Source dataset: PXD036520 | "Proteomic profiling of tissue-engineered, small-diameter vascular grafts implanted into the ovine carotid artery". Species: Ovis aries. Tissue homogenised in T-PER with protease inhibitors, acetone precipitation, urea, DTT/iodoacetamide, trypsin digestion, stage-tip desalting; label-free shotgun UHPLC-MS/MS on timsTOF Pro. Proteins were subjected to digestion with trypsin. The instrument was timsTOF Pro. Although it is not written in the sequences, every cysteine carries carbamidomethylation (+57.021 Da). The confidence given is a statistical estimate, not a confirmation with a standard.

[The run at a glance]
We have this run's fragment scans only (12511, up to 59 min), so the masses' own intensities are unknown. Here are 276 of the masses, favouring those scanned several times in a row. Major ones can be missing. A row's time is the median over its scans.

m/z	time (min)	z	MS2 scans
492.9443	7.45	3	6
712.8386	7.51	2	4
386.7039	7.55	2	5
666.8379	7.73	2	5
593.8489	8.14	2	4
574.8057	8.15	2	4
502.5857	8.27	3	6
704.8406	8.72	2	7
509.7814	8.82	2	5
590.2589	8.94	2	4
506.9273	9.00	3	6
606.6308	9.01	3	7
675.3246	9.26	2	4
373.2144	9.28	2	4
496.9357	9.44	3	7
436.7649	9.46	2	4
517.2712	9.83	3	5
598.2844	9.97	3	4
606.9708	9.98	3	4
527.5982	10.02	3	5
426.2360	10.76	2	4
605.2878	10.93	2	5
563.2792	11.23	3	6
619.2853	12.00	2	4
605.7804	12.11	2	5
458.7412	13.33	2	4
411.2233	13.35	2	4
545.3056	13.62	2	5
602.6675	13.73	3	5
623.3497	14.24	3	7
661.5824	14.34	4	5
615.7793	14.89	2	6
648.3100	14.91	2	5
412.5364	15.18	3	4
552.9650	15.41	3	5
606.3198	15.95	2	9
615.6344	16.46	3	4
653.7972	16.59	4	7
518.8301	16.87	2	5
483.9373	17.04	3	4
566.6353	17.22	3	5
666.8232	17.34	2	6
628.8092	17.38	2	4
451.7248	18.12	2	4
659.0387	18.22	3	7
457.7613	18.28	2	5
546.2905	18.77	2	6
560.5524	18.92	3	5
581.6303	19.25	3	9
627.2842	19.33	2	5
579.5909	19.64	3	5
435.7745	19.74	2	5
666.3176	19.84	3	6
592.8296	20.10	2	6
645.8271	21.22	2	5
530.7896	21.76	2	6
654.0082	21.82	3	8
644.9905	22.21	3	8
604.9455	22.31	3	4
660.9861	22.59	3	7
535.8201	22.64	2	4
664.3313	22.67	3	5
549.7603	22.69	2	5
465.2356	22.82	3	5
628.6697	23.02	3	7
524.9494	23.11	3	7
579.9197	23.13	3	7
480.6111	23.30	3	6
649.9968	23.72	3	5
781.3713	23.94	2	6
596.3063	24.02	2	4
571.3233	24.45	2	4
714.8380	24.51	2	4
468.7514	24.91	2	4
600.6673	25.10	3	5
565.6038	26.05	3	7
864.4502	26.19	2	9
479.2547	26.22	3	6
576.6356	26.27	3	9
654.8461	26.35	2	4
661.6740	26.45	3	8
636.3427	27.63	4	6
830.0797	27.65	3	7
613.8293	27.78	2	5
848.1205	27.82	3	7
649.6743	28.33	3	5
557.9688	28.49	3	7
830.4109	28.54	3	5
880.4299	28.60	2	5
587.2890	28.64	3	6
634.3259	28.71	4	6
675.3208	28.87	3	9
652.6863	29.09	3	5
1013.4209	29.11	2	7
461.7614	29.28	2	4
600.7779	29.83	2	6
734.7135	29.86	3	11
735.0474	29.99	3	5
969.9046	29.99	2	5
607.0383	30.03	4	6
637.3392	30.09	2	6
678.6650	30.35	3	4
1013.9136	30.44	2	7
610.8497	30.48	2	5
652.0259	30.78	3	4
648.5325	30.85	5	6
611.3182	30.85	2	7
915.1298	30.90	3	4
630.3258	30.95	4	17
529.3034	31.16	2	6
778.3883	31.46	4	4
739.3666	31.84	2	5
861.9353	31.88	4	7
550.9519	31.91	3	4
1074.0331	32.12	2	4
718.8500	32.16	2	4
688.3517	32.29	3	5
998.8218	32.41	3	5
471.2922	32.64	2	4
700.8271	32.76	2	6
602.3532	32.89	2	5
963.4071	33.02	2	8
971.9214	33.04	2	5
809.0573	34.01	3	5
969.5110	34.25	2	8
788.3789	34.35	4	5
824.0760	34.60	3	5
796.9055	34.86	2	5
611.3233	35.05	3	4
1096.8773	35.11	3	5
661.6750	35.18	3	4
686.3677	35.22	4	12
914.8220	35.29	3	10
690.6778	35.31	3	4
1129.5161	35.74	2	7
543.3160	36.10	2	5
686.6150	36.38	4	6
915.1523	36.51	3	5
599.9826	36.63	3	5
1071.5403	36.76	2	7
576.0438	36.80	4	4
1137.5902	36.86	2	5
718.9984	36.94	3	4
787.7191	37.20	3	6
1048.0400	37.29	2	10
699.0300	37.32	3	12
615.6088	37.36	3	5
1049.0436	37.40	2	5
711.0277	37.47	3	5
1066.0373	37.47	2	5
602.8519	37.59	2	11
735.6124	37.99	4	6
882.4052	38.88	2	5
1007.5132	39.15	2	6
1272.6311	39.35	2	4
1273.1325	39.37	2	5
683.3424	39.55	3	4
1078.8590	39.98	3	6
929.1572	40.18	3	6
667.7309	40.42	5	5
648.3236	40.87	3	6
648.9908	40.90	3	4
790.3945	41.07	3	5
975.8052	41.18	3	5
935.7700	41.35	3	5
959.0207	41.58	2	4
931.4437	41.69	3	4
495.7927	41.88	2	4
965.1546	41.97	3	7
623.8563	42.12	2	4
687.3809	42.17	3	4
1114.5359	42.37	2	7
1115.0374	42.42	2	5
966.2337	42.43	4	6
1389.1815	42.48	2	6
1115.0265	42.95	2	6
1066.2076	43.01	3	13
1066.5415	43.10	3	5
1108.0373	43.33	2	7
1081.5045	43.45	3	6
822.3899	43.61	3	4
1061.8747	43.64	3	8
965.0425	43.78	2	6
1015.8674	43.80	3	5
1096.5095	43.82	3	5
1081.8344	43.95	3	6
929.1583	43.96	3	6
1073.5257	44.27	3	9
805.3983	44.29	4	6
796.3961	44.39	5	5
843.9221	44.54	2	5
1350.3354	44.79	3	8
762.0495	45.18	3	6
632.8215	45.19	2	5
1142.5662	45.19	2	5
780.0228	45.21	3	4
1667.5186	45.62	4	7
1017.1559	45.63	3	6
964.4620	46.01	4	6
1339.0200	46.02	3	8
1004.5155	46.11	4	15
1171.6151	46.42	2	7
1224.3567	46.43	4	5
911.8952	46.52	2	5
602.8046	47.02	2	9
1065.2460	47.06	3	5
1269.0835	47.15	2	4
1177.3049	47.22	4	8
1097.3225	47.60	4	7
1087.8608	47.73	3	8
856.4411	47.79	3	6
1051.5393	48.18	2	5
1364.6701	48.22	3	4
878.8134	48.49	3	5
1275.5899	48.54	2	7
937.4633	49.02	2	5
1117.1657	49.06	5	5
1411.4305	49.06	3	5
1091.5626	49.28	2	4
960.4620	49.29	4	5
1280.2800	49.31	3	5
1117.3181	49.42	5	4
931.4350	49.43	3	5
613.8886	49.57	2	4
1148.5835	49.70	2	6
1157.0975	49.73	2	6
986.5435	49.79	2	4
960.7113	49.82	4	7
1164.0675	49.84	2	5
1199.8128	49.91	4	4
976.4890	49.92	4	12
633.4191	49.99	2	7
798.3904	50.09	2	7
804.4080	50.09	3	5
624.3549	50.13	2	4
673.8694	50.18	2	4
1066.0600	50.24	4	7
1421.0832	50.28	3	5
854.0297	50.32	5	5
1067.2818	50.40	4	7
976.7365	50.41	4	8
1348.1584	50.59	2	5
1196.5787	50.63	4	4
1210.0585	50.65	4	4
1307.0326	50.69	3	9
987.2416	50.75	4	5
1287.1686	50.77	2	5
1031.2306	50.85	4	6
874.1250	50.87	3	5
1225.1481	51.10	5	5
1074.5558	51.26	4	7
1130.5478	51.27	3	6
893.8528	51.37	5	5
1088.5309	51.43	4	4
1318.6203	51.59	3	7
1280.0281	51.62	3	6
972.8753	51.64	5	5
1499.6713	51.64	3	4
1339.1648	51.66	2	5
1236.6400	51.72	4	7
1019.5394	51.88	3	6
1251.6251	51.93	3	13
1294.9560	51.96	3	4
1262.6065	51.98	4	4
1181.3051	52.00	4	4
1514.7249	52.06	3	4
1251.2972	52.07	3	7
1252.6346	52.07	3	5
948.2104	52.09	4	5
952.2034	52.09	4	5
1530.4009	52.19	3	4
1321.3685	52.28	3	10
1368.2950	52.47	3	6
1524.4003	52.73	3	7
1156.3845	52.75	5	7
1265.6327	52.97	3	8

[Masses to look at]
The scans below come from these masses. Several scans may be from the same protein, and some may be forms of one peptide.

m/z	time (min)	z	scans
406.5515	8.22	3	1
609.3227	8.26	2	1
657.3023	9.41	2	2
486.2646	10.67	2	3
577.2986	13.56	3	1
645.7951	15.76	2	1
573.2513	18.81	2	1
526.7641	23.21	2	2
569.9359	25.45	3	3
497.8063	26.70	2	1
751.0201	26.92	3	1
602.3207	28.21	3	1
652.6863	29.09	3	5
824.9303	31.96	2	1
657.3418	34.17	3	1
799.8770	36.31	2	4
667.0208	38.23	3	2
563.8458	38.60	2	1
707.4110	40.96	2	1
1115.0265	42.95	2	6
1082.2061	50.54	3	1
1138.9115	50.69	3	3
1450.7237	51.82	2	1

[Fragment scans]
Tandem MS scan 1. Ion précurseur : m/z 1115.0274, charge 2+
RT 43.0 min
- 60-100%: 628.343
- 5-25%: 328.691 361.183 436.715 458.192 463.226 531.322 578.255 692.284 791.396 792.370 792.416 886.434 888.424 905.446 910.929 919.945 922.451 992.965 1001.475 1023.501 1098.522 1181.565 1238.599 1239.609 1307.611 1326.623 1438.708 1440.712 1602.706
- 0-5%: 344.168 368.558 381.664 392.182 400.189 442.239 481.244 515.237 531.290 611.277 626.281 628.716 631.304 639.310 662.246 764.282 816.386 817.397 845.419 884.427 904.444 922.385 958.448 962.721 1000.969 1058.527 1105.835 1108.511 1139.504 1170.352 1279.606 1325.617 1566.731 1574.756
Peak identities:
y3 +ADR	361.183
y5 +GI	531.290
y6 +P	628.343
y7 +Y	791.396
y8 +M	922.451
y9 +T	1023.501
y11 +GT	1181.565
y12 +G	1238.599
y13 +S	1325.617
y14 +L	1438.708
y19 2+	1000.969
b3 +DLY	392.182
b4 +A	463.226
b5 +N[Deamidated]	578.255
b6 +N	692.284
b8 +VL	904.444
b13	1307.611
y12-NH3 2+	611.277
y16-H2O 2+	817.397
y18-NH3 2+	910.929
b8-H2O	886.434
y12 iso1	1239.609
Proposed sequence: DLYAN[Deamidated]NVLSGGTTMYPGIADR
Reliability: fair
Also possible: DLYANN[Deamidated]VLSGGTTMYPGIADR - speculative
The doubt is over which residue is modified.
Protein: a variant or close relative of Actin, cytoplasmic 1 (ACTB, P60713)

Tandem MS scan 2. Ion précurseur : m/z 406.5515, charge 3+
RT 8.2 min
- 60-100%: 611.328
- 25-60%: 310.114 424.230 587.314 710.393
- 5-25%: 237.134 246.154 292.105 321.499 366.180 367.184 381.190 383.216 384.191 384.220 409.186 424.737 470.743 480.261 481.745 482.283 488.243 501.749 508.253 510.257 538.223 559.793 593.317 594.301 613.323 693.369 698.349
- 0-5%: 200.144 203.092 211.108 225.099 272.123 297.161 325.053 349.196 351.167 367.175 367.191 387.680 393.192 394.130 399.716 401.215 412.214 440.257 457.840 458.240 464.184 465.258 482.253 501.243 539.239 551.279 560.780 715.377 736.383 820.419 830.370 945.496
Peak identities:
y2 +AR	246.154
y3 +H	383.216
y4 +V	482.283
y5 +E	611.328
y6 +V	710.393
y7 2+ +H	424.230
y8 2+ +D	481.745
y8 3+	321.499
y9 2+ +G	510.257
y10 2+ +V	559.793
b5	508.253
y4-NH3	465.258
y5-H2O	593.317
y5-NH3	594.301
y5-H2O 2+	297.161
y6-NH3	693.369
y9-H2O 2+	501.243
y9-NH3 2+	501.749
y10-NH3 2+	551.279
a5	480.261
int HV	237.134
int VGD	272.123
int GDH	310.114
int HVE	366.180
int VGDH	409.186
Proposed sequence: VVGDHVEVHAR
Reliability: firm
Also possible: none in contention
Protein: Heat shock protein family B (small) member 6 (HSPB6, A0AC11C6K2)

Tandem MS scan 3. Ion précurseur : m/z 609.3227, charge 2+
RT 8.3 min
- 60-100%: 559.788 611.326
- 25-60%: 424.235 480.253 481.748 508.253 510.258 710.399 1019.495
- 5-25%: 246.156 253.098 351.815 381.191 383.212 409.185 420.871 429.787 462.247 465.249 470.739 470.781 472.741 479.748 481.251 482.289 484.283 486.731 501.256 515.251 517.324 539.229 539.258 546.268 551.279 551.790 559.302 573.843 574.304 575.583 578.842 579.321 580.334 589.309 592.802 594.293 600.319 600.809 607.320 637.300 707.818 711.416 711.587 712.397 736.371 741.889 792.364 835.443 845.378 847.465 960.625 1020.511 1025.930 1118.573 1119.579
Same neutral mass as scan 2, in a different charge state and at about the same time. The peaks in common include scan 2's y3, y4, y5, y6, y7 2+, y8 2+, y9 2+ and y10 2+.
Peak identities:
y2 +AR	246.156
y3 +H	383.212
y4 +V	482.289
y5 +E	611.326
y6 +V	710.399
y7 +H	847.465
y7 2+	424.235
y8 2+ +D	481.748
y9 +G	1019.495
y9 2+	510.258
y10 +V	1118.573
y10 2+	559.788
b5	508.253
b6 +V	607.320
b7 +E	736.371
b8 +V	835.443
y4-NH3	465.249
y5-NH3	594.293
y8-H2O 2+	472.741
y9-H2O 2+	501.256
y10-NH3 2+	551.279
b6-H2O	589.309
parent-H2O 2+	600.319
parent-NH3 2+	600.809
int VGDH	409.185
y10 iso1	1119.579
Proposed sequence: VVGDHVEVHAR
Reliability: firm
Also possible: none in contention
Protein: Heat shock protein family B (small) member 6 (HSPB6, A0AC11C6K2)

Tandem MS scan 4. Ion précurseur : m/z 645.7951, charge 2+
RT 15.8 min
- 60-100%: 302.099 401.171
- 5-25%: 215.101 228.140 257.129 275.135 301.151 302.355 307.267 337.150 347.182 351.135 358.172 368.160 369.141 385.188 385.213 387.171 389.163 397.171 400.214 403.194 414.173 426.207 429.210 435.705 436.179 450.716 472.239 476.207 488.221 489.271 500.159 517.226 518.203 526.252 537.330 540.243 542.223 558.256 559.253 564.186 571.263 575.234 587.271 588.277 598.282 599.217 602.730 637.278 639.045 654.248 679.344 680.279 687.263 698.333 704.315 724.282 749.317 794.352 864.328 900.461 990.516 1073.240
Peak identities:
y2 +QQ	275.135
y3 +Q	403.194
y6 +EAT	704.315
b3 +DGE	302.099
b4 +V	401.171
b6 +VS	587.271
y5-NH3	558.256
parent-NH3 2+	637.278
int ATQ	301.151
int TQQ	358.172
int ATQQ	429.210
Proposed sequence: DGEVVSEATQQQ
Reliability: tentative
Also possible: none in contention
Protein: Desmin (DES, A0AC11BPC1), if the peptide is right

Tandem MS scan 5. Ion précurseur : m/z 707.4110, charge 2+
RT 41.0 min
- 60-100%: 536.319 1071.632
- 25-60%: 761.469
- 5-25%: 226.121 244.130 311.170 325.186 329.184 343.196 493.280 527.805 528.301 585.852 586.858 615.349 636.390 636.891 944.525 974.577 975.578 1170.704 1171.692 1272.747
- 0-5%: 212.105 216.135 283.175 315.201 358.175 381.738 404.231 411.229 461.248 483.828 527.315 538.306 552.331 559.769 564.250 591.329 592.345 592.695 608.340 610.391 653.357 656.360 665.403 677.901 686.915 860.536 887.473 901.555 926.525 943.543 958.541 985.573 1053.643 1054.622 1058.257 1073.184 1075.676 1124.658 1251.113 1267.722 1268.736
Peak identities:
y6	761.469
y7 +V	860.536
y8 +N	974.577
y9 +P	1071.632
y9 2+	536.319
y10 +V	1170.704
y10 2+	585.852
b2 +[Carbamyl]-VT	244.130
b3 +V	343.196
b6 +PNV	653.357
b11	1267.722
y9-NH3	1054.622
y9-H2O 2+	527.315
y9-NH3 2+	527.805
b2-H2O	226.121
b3-H2O	325.186
a2	216.135
a3	315.201
int VPN	311.170
b11 iso1	1268.736
Proposed sequence: [Carbamyl]-VTVPNVPIRFTK
Reliability: fair
Also possible: none in contention
Protein: Adiponectin, C1Q and collagen domain containing (ADIPOQ, A0AC11E8S9), if the peptide is right

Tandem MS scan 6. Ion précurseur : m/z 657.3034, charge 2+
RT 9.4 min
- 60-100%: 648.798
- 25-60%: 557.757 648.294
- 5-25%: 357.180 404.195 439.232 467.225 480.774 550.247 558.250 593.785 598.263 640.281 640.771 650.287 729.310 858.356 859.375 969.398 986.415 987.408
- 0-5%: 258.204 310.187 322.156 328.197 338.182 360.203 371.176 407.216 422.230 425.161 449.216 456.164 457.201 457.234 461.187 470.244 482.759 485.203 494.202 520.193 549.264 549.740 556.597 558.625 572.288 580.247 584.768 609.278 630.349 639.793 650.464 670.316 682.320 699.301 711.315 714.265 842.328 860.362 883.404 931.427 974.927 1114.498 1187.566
Peak identities:
y2 +YR	338.182
y3 +E	467.225
y4 +M	598.263
y5 +M	729.310
y6 +E	858.356
y7 +Q	986.415
y8 +K	1114.498
y8 2+	557.757
b3 +QAK	328.197
y3-H2O	449.216
y4-H2O	580.247
y7-NH3	969.398
y7-NH3 2+	485.203
y9-NH3 2+	584.768
b3-H2O	310.187
b4-NH3	439.232
b6-NH3	699.301
parent-H2O 2+	648.294
parent-NH3 2+	648.798
int QEMM	520.193
Proposed sequence: QAKQEMMEYR
Reliability: firm
Also possible: none in contention
Protein: Desmin (DES, A0AC11BPC1)

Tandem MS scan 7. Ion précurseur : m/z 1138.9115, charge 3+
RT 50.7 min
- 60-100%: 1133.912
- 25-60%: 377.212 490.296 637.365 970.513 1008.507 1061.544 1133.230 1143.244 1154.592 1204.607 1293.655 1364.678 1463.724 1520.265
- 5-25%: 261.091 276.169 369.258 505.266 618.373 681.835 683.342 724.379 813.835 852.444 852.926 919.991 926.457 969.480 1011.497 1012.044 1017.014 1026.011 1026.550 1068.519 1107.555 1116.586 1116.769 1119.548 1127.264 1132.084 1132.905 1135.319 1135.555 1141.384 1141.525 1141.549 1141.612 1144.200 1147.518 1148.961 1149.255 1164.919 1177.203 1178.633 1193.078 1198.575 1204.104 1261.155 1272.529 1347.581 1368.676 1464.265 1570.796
Peak identities:
y2 +TR	276.169
y3 +T	377.212
y4 +L	490.296
y5 +F	637.365
y8 +NQE	1008.507
y10 +AV	1178.633
y11 +D	1293.655
y12 +A	1364.678
b14 2+	681.835
b17 2+ +LLD	852.444
b19 2+ +FS	969.480
b20 2+ +L	1026.011
b21 2+ +A	1061.544
b23 2+ +DA	1154.592
b24 2+ +V	1204.104
b25 2+ +N	1261.155
y28-NH3 2+	1520.265
b16-H2O	1570.796
b20-H2O 2+	1017.014
parent-H2O 3+	1132.905
parent-NH3 3+	1133.230
b24 2+ iso1	1204.607
Proposed sequence: LGSTRVPSSYGAGELLDFSLADAVNQEFLTTR
Reliability: good
Also possible: none in contention
Protein: Desmin (DES, A0AC11BPC1)

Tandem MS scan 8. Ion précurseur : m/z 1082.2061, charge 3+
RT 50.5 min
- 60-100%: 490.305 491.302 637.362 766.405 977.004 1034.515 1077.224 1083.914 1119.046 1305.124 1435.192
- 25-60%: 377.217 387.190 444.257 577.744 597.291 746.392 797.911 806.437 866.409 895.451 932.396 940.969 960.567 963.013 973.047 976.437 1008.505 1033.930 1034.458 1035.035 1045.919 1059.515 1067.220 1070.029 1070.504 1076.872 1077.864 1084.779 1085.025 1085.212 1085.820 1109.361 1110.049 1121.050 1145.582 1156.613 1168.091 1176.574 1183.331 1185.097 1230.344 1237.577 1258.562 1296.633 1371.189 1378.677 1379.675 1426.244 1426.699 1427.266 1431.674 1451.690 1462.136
Compared with scan 7, this peptide measures about 170.12 Da lighter. Shared peaks include scan 7's y3, y4, y5 and y8. Moved by the same mass, divided by the ion's charge: scan 7's b20 2+ to 940.969 (b18 2+ here), b24 2+ to 1119.046 (b22 2+ here).
Peak identities:
y3 +TTR	377.217
y4 +L	490.305
y5 +F	637.362
y6 +E	766.405
y8 +NQ	1008.505
b4	444.257
b18 2+	940.969
b22 2+	1119.046
b22-H2O 2+	1110.049
Proposed sequence: STRVPSSYGAGELLDFSLADAVNQEFLTTR
Reliability: tentative
Also possible: none in contention
Protein: Desmin (DES, A0AC11BPC1), if the peptide is right

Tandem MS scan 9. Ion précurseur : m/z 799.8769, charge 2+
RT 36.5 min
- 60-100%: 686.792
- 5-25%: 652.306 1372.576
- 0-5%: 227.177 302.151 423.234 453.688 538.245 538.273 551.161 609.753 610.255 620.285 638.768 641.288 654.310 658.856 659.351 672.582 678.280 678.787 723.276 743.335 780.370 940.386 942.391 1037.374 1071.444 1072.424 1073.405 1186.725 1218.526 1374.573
Peak identities:
y3 +FTR	423.234
y4 +D	538.273
y6 +GG	652.306
y7 +Q	780.370
y8 +C	940.386
y9 +M	1071.444
y10 +F	1218.526
y10 2+	609.753
y12 +PG	1372.576
y12 2+	686.792
y13 2+ +I	743.335
b2 +II	227.177
b6	659.351
y12-NH3 2+	678.280
int PGF	302.151
y10 2+ iso1	610.255
y12-NH3 2+ iso1	678.787
Proposed sequence: IIPGFMCQGGDFTR
Reliability: firm
Also possible: none in contention
Protein: Peptidylprolyl isomerase A (PPIA, A0AC11ASR1)

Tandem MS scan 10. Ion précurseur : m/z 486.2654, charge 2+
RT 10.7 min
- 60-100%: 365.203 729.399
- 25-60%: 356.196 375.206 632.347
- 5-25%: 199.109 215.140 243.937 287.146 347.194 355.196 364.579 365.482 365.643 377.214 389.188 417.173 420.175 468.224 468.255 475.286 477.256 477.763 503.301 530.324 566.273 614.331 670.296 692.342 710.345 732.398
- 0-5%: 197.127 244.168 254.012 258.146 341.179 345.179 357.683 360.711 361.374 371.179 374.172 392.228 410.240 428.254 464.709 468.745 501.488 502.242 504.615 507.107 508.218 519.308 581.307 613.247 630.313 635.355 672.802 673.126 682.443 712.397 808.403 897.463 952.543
Peak identities:
y2 +PK	244.168
y3 +M	375.206
y4 +K	503.301
y5 +E	632.347
y6 +P	729.399
y6 2+	365.203
y5-H2O	614.331
y6-H2O 2+	356.196
b6-H2O	710.345
b7-NH3	808.403
a2	215.140
parent-H2O 2+	477.256
int EK	258.146
int PEK	355.196
int EKM-H2O	371.179
int EKM	389.188
Proposed sequence: ELPEKMPK
Reliability: firm
Also possible: none in contention
Protein: Decorin (DCN, Q9TTE2)

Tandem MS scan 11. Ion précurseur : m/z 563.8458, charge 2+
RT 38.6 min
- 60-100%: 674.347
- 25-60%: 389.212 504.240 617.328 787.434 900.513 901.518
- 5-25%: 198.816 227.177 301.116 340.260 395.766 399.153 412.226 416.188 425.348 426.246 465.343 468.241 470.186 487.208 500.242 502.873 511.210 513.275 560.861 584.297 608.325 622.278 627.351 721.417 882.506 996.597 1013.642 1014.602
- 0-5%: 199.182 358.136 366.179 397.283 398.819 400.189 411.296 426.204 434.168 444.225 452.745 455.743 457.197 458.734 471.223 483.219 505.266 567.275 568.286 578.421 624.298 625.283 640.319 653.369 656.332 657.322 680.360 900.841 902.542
Peak identities:
y4	389.212
y5 +D	504.240
y6 +L	617.328
y7 +G	674.347
y8 +L	787.434
y9 +L	900.513
b2 +IL	227.177
b3 +L	340.260
y5-NH3	487.208
y7-H2O	656.332
y7-NH3	657.322
y9-H2O	882.506
a2	199.182
int DNA	301.116
int DNAG	358.136
int LLLG	397.283
Proposed sequence: ILLLGLDNAGK
Reliability: firm
Also possible: none in contention
Protein: ARF like GTPase 3 (ARL3, A0AC11B5Y6)

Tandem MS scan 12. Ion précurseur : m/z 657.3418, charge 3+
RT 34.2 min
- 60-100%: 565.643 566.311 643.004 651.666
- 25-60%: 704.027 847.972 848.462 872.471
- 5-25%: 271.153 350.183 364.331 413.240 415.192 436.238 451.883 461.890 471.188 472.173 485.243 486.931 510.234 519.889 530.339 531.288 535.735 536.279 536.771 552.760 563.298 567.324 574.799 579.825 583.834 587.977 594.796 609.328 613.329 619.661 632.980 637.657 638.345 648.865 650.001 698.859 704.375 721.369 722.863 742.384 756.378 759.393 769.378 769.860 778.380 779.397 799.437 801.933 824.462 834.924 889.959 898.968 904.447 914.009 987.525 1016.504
Peak identities: none
Proposed sequence: unknown

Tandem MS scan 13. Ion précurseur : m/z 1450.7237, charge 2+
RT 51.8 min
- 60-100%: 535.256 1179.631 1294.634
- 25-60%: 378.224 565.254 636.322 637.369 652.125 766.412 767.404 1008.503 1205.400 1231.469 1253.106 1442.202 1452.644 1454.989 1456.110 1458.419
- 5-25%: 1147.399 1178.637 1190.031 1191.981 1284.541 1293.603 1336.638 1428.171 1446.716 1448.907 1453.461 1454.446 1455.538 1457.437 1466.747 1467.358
Against scan 7, this peptide measures about 514.28 Da lighter. The peaks in common include scan 7's y5, y8 and y10.
Peak identities:
y5	637.369
y6 +E	766.412
y8 +NQ	1008.503
y10 +AV	1178.637
b13	1336.638
parent-NH3 2+	1442.202
Proposed sequence: VPSSYGAGELLDFSLADAVNQEFLTTR
Reliability: tentative
Also possible: none in contention
Protein: Desmin (DES, A0AC11BPC1), if the peptide is right

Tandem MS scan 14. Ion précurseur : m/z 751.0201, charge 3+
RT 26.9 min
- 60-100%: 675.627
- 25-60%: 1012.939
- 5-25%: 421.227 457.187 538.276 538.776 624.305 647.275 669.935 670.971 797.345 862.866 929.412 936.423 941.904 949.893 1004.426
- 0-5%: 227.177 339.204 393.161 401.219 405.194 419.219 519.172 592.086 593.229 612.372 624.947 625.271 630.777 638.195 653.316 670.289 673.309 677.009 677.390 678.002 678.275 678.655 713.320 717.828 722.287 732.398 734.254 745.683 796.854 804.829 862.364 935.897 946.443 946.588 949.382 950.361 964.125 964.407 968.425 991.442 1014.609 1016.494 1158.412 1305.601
Compared with scan 9, this peptide measures about 652.30 Da heavier. The peaks in common include that scan's b2. Moved by the same mass, divided by the ion's charge: that scan's y10 2+ to 935.897 (y17 2+ here), y12 2+ to 1012.939 (y19 2+ here).
Peak identities:
y5	419.219
y10 2+	538.276
y15 2+	796.854
y16 2+ +M	862.364
y17 2+ +F	935.897
y18 2+ +G	964.407
y19 2+ +P	1012.939
y19 3+	675.627
y20 3+ +I	713.320
b2 +II	227.177
y5-H2O	401.219
y19-NH3 2+	1004.426
b12-H2O	1305.601
b17-H2O 2+	936.423
Proposed sequence: IIPGFMCQGGDFTRHN[Deamidated]GTGGK
Reliability: fair
Also possible: none in contention
Protein: Peptidylprolyl isomerase A (PPIA, A0AC11ASR1), if the peptide is right

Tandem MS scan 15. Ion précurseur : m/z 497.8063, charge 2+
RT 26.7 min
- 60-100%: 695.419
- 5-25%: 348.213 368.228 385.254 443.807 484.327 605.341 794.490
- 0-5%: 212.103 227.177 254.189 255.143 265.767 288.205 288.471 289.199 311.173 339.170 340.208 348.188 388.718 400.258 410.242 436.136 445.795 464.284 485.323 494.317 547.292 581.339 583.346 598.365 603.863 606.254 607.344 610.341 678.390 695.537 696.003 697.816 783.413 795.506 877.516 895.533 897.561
Peak identities:
y2 +IR	288.205
y3 +P	385.254
y4 +V	484.327
y5 +N	598.365
y6 +P	695.419
y6 2+	348.213
y7 +V	794.490
y8 +T	895.533
y3-NH3	368.228
y5-NH3	581.339
y6-NH3	678.390
y8-H2O	877.516
int PN	212.103
int VPN	311.173
int VPNV	410.242
Proposed sequence: VTVPNVPIR
Reliability: firm
Also possible: none in contention
Protein: Adiponectin, C1Q and collagen domain containing (ADIPOQ, A0AC11E8S9)

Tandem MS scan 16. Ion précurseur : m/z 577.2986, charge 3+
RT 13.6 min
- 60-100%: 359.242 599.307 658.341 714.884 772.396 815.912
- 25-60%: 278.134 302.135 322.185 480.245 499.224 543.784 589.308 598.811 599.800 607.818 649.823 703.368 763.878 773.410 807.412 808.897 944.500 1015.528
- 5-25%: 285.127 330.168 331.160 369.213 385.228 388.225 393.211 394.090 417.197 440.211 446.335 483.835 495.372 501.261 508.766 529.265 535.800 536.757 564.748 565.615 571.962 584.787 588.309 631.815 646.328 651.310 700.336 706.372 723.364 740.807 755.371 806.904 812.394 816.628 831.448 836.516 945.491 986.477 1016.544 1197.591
Peak identities:
y3 +ALR	359.242
y5 +ND	588.309
y8 +NKN	944.500
y9 +A	1015.528
y10 2+ +A	543.784
y11 2+ +Q	607.818
y12 2+ +T	658.341
y13 2+ +L	714.884
y14 2+ +D	772.396
y15 2+ +S	815.912
b3 +VSD	302.135
y11-NH3	1197.591
y11-H2O 2+	598.811
y11-NH3 2+	599.307
y12-NH3 2+	649.823
y13-NH3 2+	706.372
y14-NH3 2+	763.878
y15-H2O 2+	806.904
int DLT	330.168
int SDLT	417.197
y15-H2O 2+ iso1	807.412
Proposed sequence: VSDLTQAANKNNDALR
Reliability: firm
Also possible: none in contention
Protein: Desmin (DES, A0AC11BPC1)

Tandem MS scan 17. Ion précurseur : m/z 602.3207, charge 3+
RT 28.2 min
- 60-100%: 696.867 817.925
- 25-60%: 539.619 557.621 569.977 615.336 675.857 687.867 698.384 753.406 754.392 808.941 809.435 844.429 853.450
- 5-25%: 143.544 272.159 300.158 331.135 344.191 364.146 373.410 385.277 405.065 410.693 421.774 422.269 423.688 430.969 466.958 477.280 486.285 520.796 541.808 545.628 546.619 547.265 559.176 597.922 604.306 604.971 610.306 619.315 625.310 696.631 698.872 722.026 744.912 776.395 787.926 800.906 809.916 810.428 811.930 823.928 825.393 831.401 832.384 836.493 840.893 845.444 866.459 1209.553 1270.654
Peak identities:
y6 2+	421.774
y7 2+ +E	486.285
y9 2+ +EE	615.336
y10 2+ +Y	696.867
y11 2+ +I	753.406
y12 2+ +E	817.925
y13 2+ +A	853.450
b3 +VAE	300.158
y7-H2O 2+	477.280
y8-H2O 2+	541.808
y10-H2O 2+	687.867
y13-H2O 2+	844.429
a3	272.159
Proposed sequence: VAEIYEEELRELRR
Reliability: firm
Also possible: none in contention
Protein: Desmin (DES, A0AC11BPC1)

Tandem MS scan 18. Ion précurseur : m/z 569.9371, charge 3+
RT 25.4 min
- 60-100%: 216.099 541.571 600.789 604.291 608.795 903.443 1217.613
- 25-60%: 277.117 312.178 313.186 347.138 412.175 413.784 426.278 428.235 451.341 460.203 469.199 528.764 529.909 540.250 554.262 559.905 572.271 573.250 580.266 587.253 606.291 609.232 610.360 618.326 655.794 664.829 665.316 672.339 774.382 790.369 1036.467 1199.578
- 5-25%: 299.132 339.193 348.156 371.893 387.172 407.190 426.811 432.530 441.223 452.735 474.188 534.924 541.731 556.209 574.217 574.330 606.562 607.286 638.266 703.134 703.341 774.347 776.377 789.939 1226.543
Peak identities:
y2 +HR	312.178
y3 +E	441.223
y4 +Y	604.291
y5 +W	790.369
y6 +I	903.443
y9 2+ +AQN	608.795
b2 +SQ	216.099
y4-NH3	587.253
y5-NH3 2+	387.172
y9-NH3	1199.578
int FEA	348.156
Proposed sequence: SQFEAQNIWYEHR
Reliability: firm
Also possible: none in contention
Protein: Isocitrate dehydrogenase [NADP] cytoplasmic (IDH1, Q6XUZ5)

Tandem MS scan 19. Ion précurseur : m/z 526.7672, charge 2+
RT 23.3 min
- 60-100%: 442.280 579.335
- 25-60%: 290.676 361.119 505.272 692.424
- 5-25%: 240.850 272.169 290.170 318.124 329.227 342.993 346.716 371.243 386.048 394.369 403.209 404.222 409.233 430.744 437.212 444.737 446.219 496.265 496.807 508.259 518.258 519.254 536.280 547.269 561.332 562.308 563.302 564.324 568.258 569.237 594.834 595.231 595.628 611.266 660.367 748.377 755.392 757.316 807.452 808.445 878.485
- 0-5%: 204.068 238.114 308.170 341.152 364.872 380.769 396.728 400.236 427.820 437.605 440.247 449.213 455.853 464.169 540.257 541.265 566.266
Peak identities:
y2 +PR	272.169
y3 +V	371.243
y4 +A	442.280
y5 +H	579.335
y5 2+	290.170
y6 +L	692.424
y6 2+	346.716
y7 +D	807.452
y7 2+	404.222
y8 +A	878.485
b3 +[Carbamyl]-MAD	361.119
b5 +LH	611.266
y5-NH3	562.308
y8-H2O 2+	430.744
parent-NH3 2+	518.258
int HAV	308.170
Proposed sequence: [Carbamyl]-MADLHAVPR
Reliability: good
Also possible: none in contention
Protein: Dihydropyrimidinase like 3 (DPYSL3, A0AC11CEE6)

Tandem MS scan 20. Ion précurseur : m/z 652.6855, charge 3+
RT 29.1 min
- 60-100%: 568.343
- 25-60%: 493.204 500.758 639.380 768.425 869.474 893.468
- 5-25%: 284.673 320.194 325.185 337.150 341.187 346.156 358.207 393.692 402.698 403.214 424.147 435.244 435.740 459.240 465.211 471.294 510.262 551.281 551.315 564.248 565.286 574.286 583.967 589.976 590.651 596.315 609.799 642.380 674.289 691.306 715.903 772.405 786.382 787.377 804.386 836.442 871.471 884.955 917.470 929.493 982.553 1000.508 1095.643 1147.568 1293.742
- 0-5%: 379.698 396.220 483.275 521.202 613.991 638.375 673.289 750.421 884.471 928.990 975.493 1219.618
Peak identities:
y3 +NPK	358.207
y4 +L	471.294
y5 +P	568.343
y5 2+	284.673
y6 +A	639.380
y6 2+	320.194
y7 +E	768.425
y8 +T	869.474
y8 2+	435.244
y9 +L	982.553
y10 +L	1095.643
y12 +PT	1293.742
y13 2+ +H	715.903
y16 2+ +PEE	893.468
y17 2+ +A	928.990
y3-NH3	341.187
y5-NH3	551.315
y7-H2O	750.421
y9-NH3 2+	483.275
y12-H2O 2+	638.375
y15-NH3 2+	836.442
y16-H2O 2+	884.471
y16-NH3 2+	884.955
int PLN	325.185
int APLN	396.220
int EHPT	465.211
int PEEH	493.204
int PEEHPT	691.306
y17 2+ iso1	929.493
Proposed sequence: VAPEEHPTLLTEAPLNPK
Reliability: firm
Also possible: none in contention
Protein: a variant or close relative of Actin, cytoplasmic 1 (ACTB, P60713)

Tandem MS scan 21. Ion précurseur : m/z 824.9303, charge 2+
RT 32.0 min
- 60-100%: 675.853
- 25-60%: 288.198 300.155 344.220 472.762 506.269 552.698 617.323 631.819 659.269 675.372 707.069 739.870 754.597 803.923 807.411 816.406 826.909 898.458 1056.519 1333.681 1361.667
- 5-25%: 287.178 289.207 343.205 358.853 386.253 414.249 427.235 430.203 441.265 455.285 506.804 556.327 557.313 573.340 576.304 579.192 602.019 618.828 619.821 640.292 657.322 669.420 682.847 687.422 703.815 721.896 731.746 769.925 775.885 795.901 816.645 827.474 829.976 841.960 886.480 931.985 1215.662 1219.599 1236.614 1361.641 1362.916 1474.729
Peak identities:
y2 +LR	288.198
y4 +RE	573.340
y7 2+ +EEL	472.762
y9 +YE	1236.614
y11 2+ +EI	739.870
b3 +VAE	300.155
b5 +IY	576.304
b11	1361.667
b12 +L	1474.729
y4-NH3	556.327
y8-NH3	1056.519
y9-NH3	1219.599
parent-NH3 2+	816.406
Proposed sequence: VAEIYEEELRELR
Reliability: firm
Also possible: none in contention
Protein: Desmin (DES, A0AC11BPC1)

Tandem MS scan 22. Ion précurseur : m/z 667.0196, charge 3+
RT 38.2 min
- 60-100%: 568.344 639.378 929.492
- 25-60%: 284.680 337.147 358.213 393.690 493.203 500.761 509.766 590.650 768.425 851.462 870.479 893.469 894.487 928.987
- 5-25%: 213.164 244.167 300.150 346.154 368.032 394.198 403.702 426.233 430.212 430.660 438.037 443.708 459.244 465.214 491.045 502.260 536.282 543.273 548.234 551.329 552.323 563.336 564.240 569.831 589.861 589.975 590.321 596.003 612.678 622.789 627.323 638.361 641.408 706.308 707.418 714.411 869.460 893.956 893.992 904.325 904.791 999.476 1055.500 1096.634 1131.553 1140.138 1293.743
Relative to scan 20, this peptide measures about 43.00 Da heavier. Recurring here: that scan's y5, y5 2+, y6, y7, y8, y12, y16 2+ and y17 2+.
Peak identities:
y2 +PK	244.167
y3 +N	358.213
y5 +PL	568.344
y5 2+	284.680
y6 +A	639.378
y7 +E	768.425
y8 +T	869.460
y12	1293.743
y16 2+	893.469
y17 2+ +A	928.987
b6	706.308
y5-NH3	551.329
y8-H2O	851.462
y8-H2O 2+	426.233
y12-H2O 2+	638.361
b8-H2O 2+	443.708
b9-H2O	999.476
int PEEH	493.203
Proposed sequence: [Carbamyl]-VAPEEHPTLLTEAPLNPK
Reliability: good
Also possible: none in contention
Protein: a variant or close relative of Actin, cytoplasmic 1 (ACTB, P60713)

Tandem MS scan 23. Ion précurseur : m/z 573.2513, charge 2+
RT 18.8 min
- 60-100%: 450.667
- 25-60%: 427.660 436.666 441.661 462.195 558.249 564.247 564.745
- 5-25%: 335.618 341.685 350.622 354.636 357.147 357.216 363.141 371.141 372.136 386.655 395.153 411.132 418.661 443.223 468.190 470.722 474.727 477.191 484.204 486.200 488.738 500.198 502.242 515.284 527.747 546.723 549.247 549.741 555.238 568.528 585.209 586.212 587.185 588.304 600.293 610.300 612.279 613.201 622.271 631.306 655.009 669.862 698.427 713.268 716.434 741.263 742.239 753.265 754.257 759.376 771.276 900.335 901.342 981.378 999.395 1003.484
Peak identities: none
Proposed sequence: no peptide assigned

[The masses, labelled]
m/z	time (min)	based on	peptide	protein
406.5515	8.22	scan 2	VVGDHVEVHAR	HSPB6
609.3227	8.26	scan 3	VVGDHVEVHAR	HSPB6
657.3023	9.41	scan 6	QAKQEMMEYR	DES
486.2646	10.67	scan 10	ELPEKMPK	DCN
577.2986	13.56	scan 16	VSDLTQAANKNNDALR	DES
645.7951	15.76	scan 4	DGEVVSEATQQQ (uncertain)	DES, if the peptide is right
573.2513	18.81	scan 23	unlabelled	-
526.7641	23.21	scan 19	[Carbamyl]-MADLHAVPR	DPYSL3
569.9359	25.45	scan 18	SQFEAQNIWYEHR	IDH1
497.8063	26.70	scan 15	VTVPNVPIR	ADIPOQ
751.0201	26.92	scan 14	IIPGFMCQGGDFTRHN[Deamidated]GTGGK (uncertain)	PPIA, if the peptide is right
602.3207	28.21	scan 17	VAEIYEEELRELRR	DES
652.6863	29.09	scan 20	VAPEEHPTLLTEAPLNPK	a variant or close relative of ACTB
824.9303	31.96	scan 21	VAEIYEEELRELR	DES
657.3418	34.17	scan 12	unlabelled	-
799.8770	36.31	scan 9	IIPGFMCQGGDFTR	PPIA
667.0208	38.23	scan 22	[Carbamyl]-VAPEEHPTLLTEAPLNPK	a variant or close relative of ACTB
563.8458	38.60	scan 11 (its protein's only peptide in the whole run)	ILLLGLDNAGK	ARL3 (rests on one peptide)
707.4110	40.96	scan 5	[Carbamyl]-VTVPNVPIRFTK (uncertain)	ADIPOQ, if the peptide is right
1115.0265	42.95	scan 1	DLYAN[Deamidated]NVLSGGTTMYPGIADR (site uncertain)	a variant or close relative of ACTB
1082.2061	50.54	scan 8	STRVPSSYGAGELLDFSLADAVNQEFLTTR (uncertain)	DES, if the peptide is right
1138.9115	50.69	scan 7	LGSTRVPSSYGAGELLDFSLADAVNQEFLTTR	DES
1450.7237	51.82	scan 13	VPSSYGAGELLDFSLADAVNQEFLTTR (uncertain)	DES, if the peptide is right

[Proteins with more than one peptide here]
- Scans 1, 20 and 22: 2 peptides of Actin, cytoplasmic 1 (ACTB, P60713) or of its close relatives.
- Scans 6, 7, 16, 17 and 21: 5 peptides of Desmin (DES, A0AC11BPC1). These scans cover residues 74-105, 151-164 and 300-325 of its 470 residues. Scans 4, 8 and 13 may belong here too.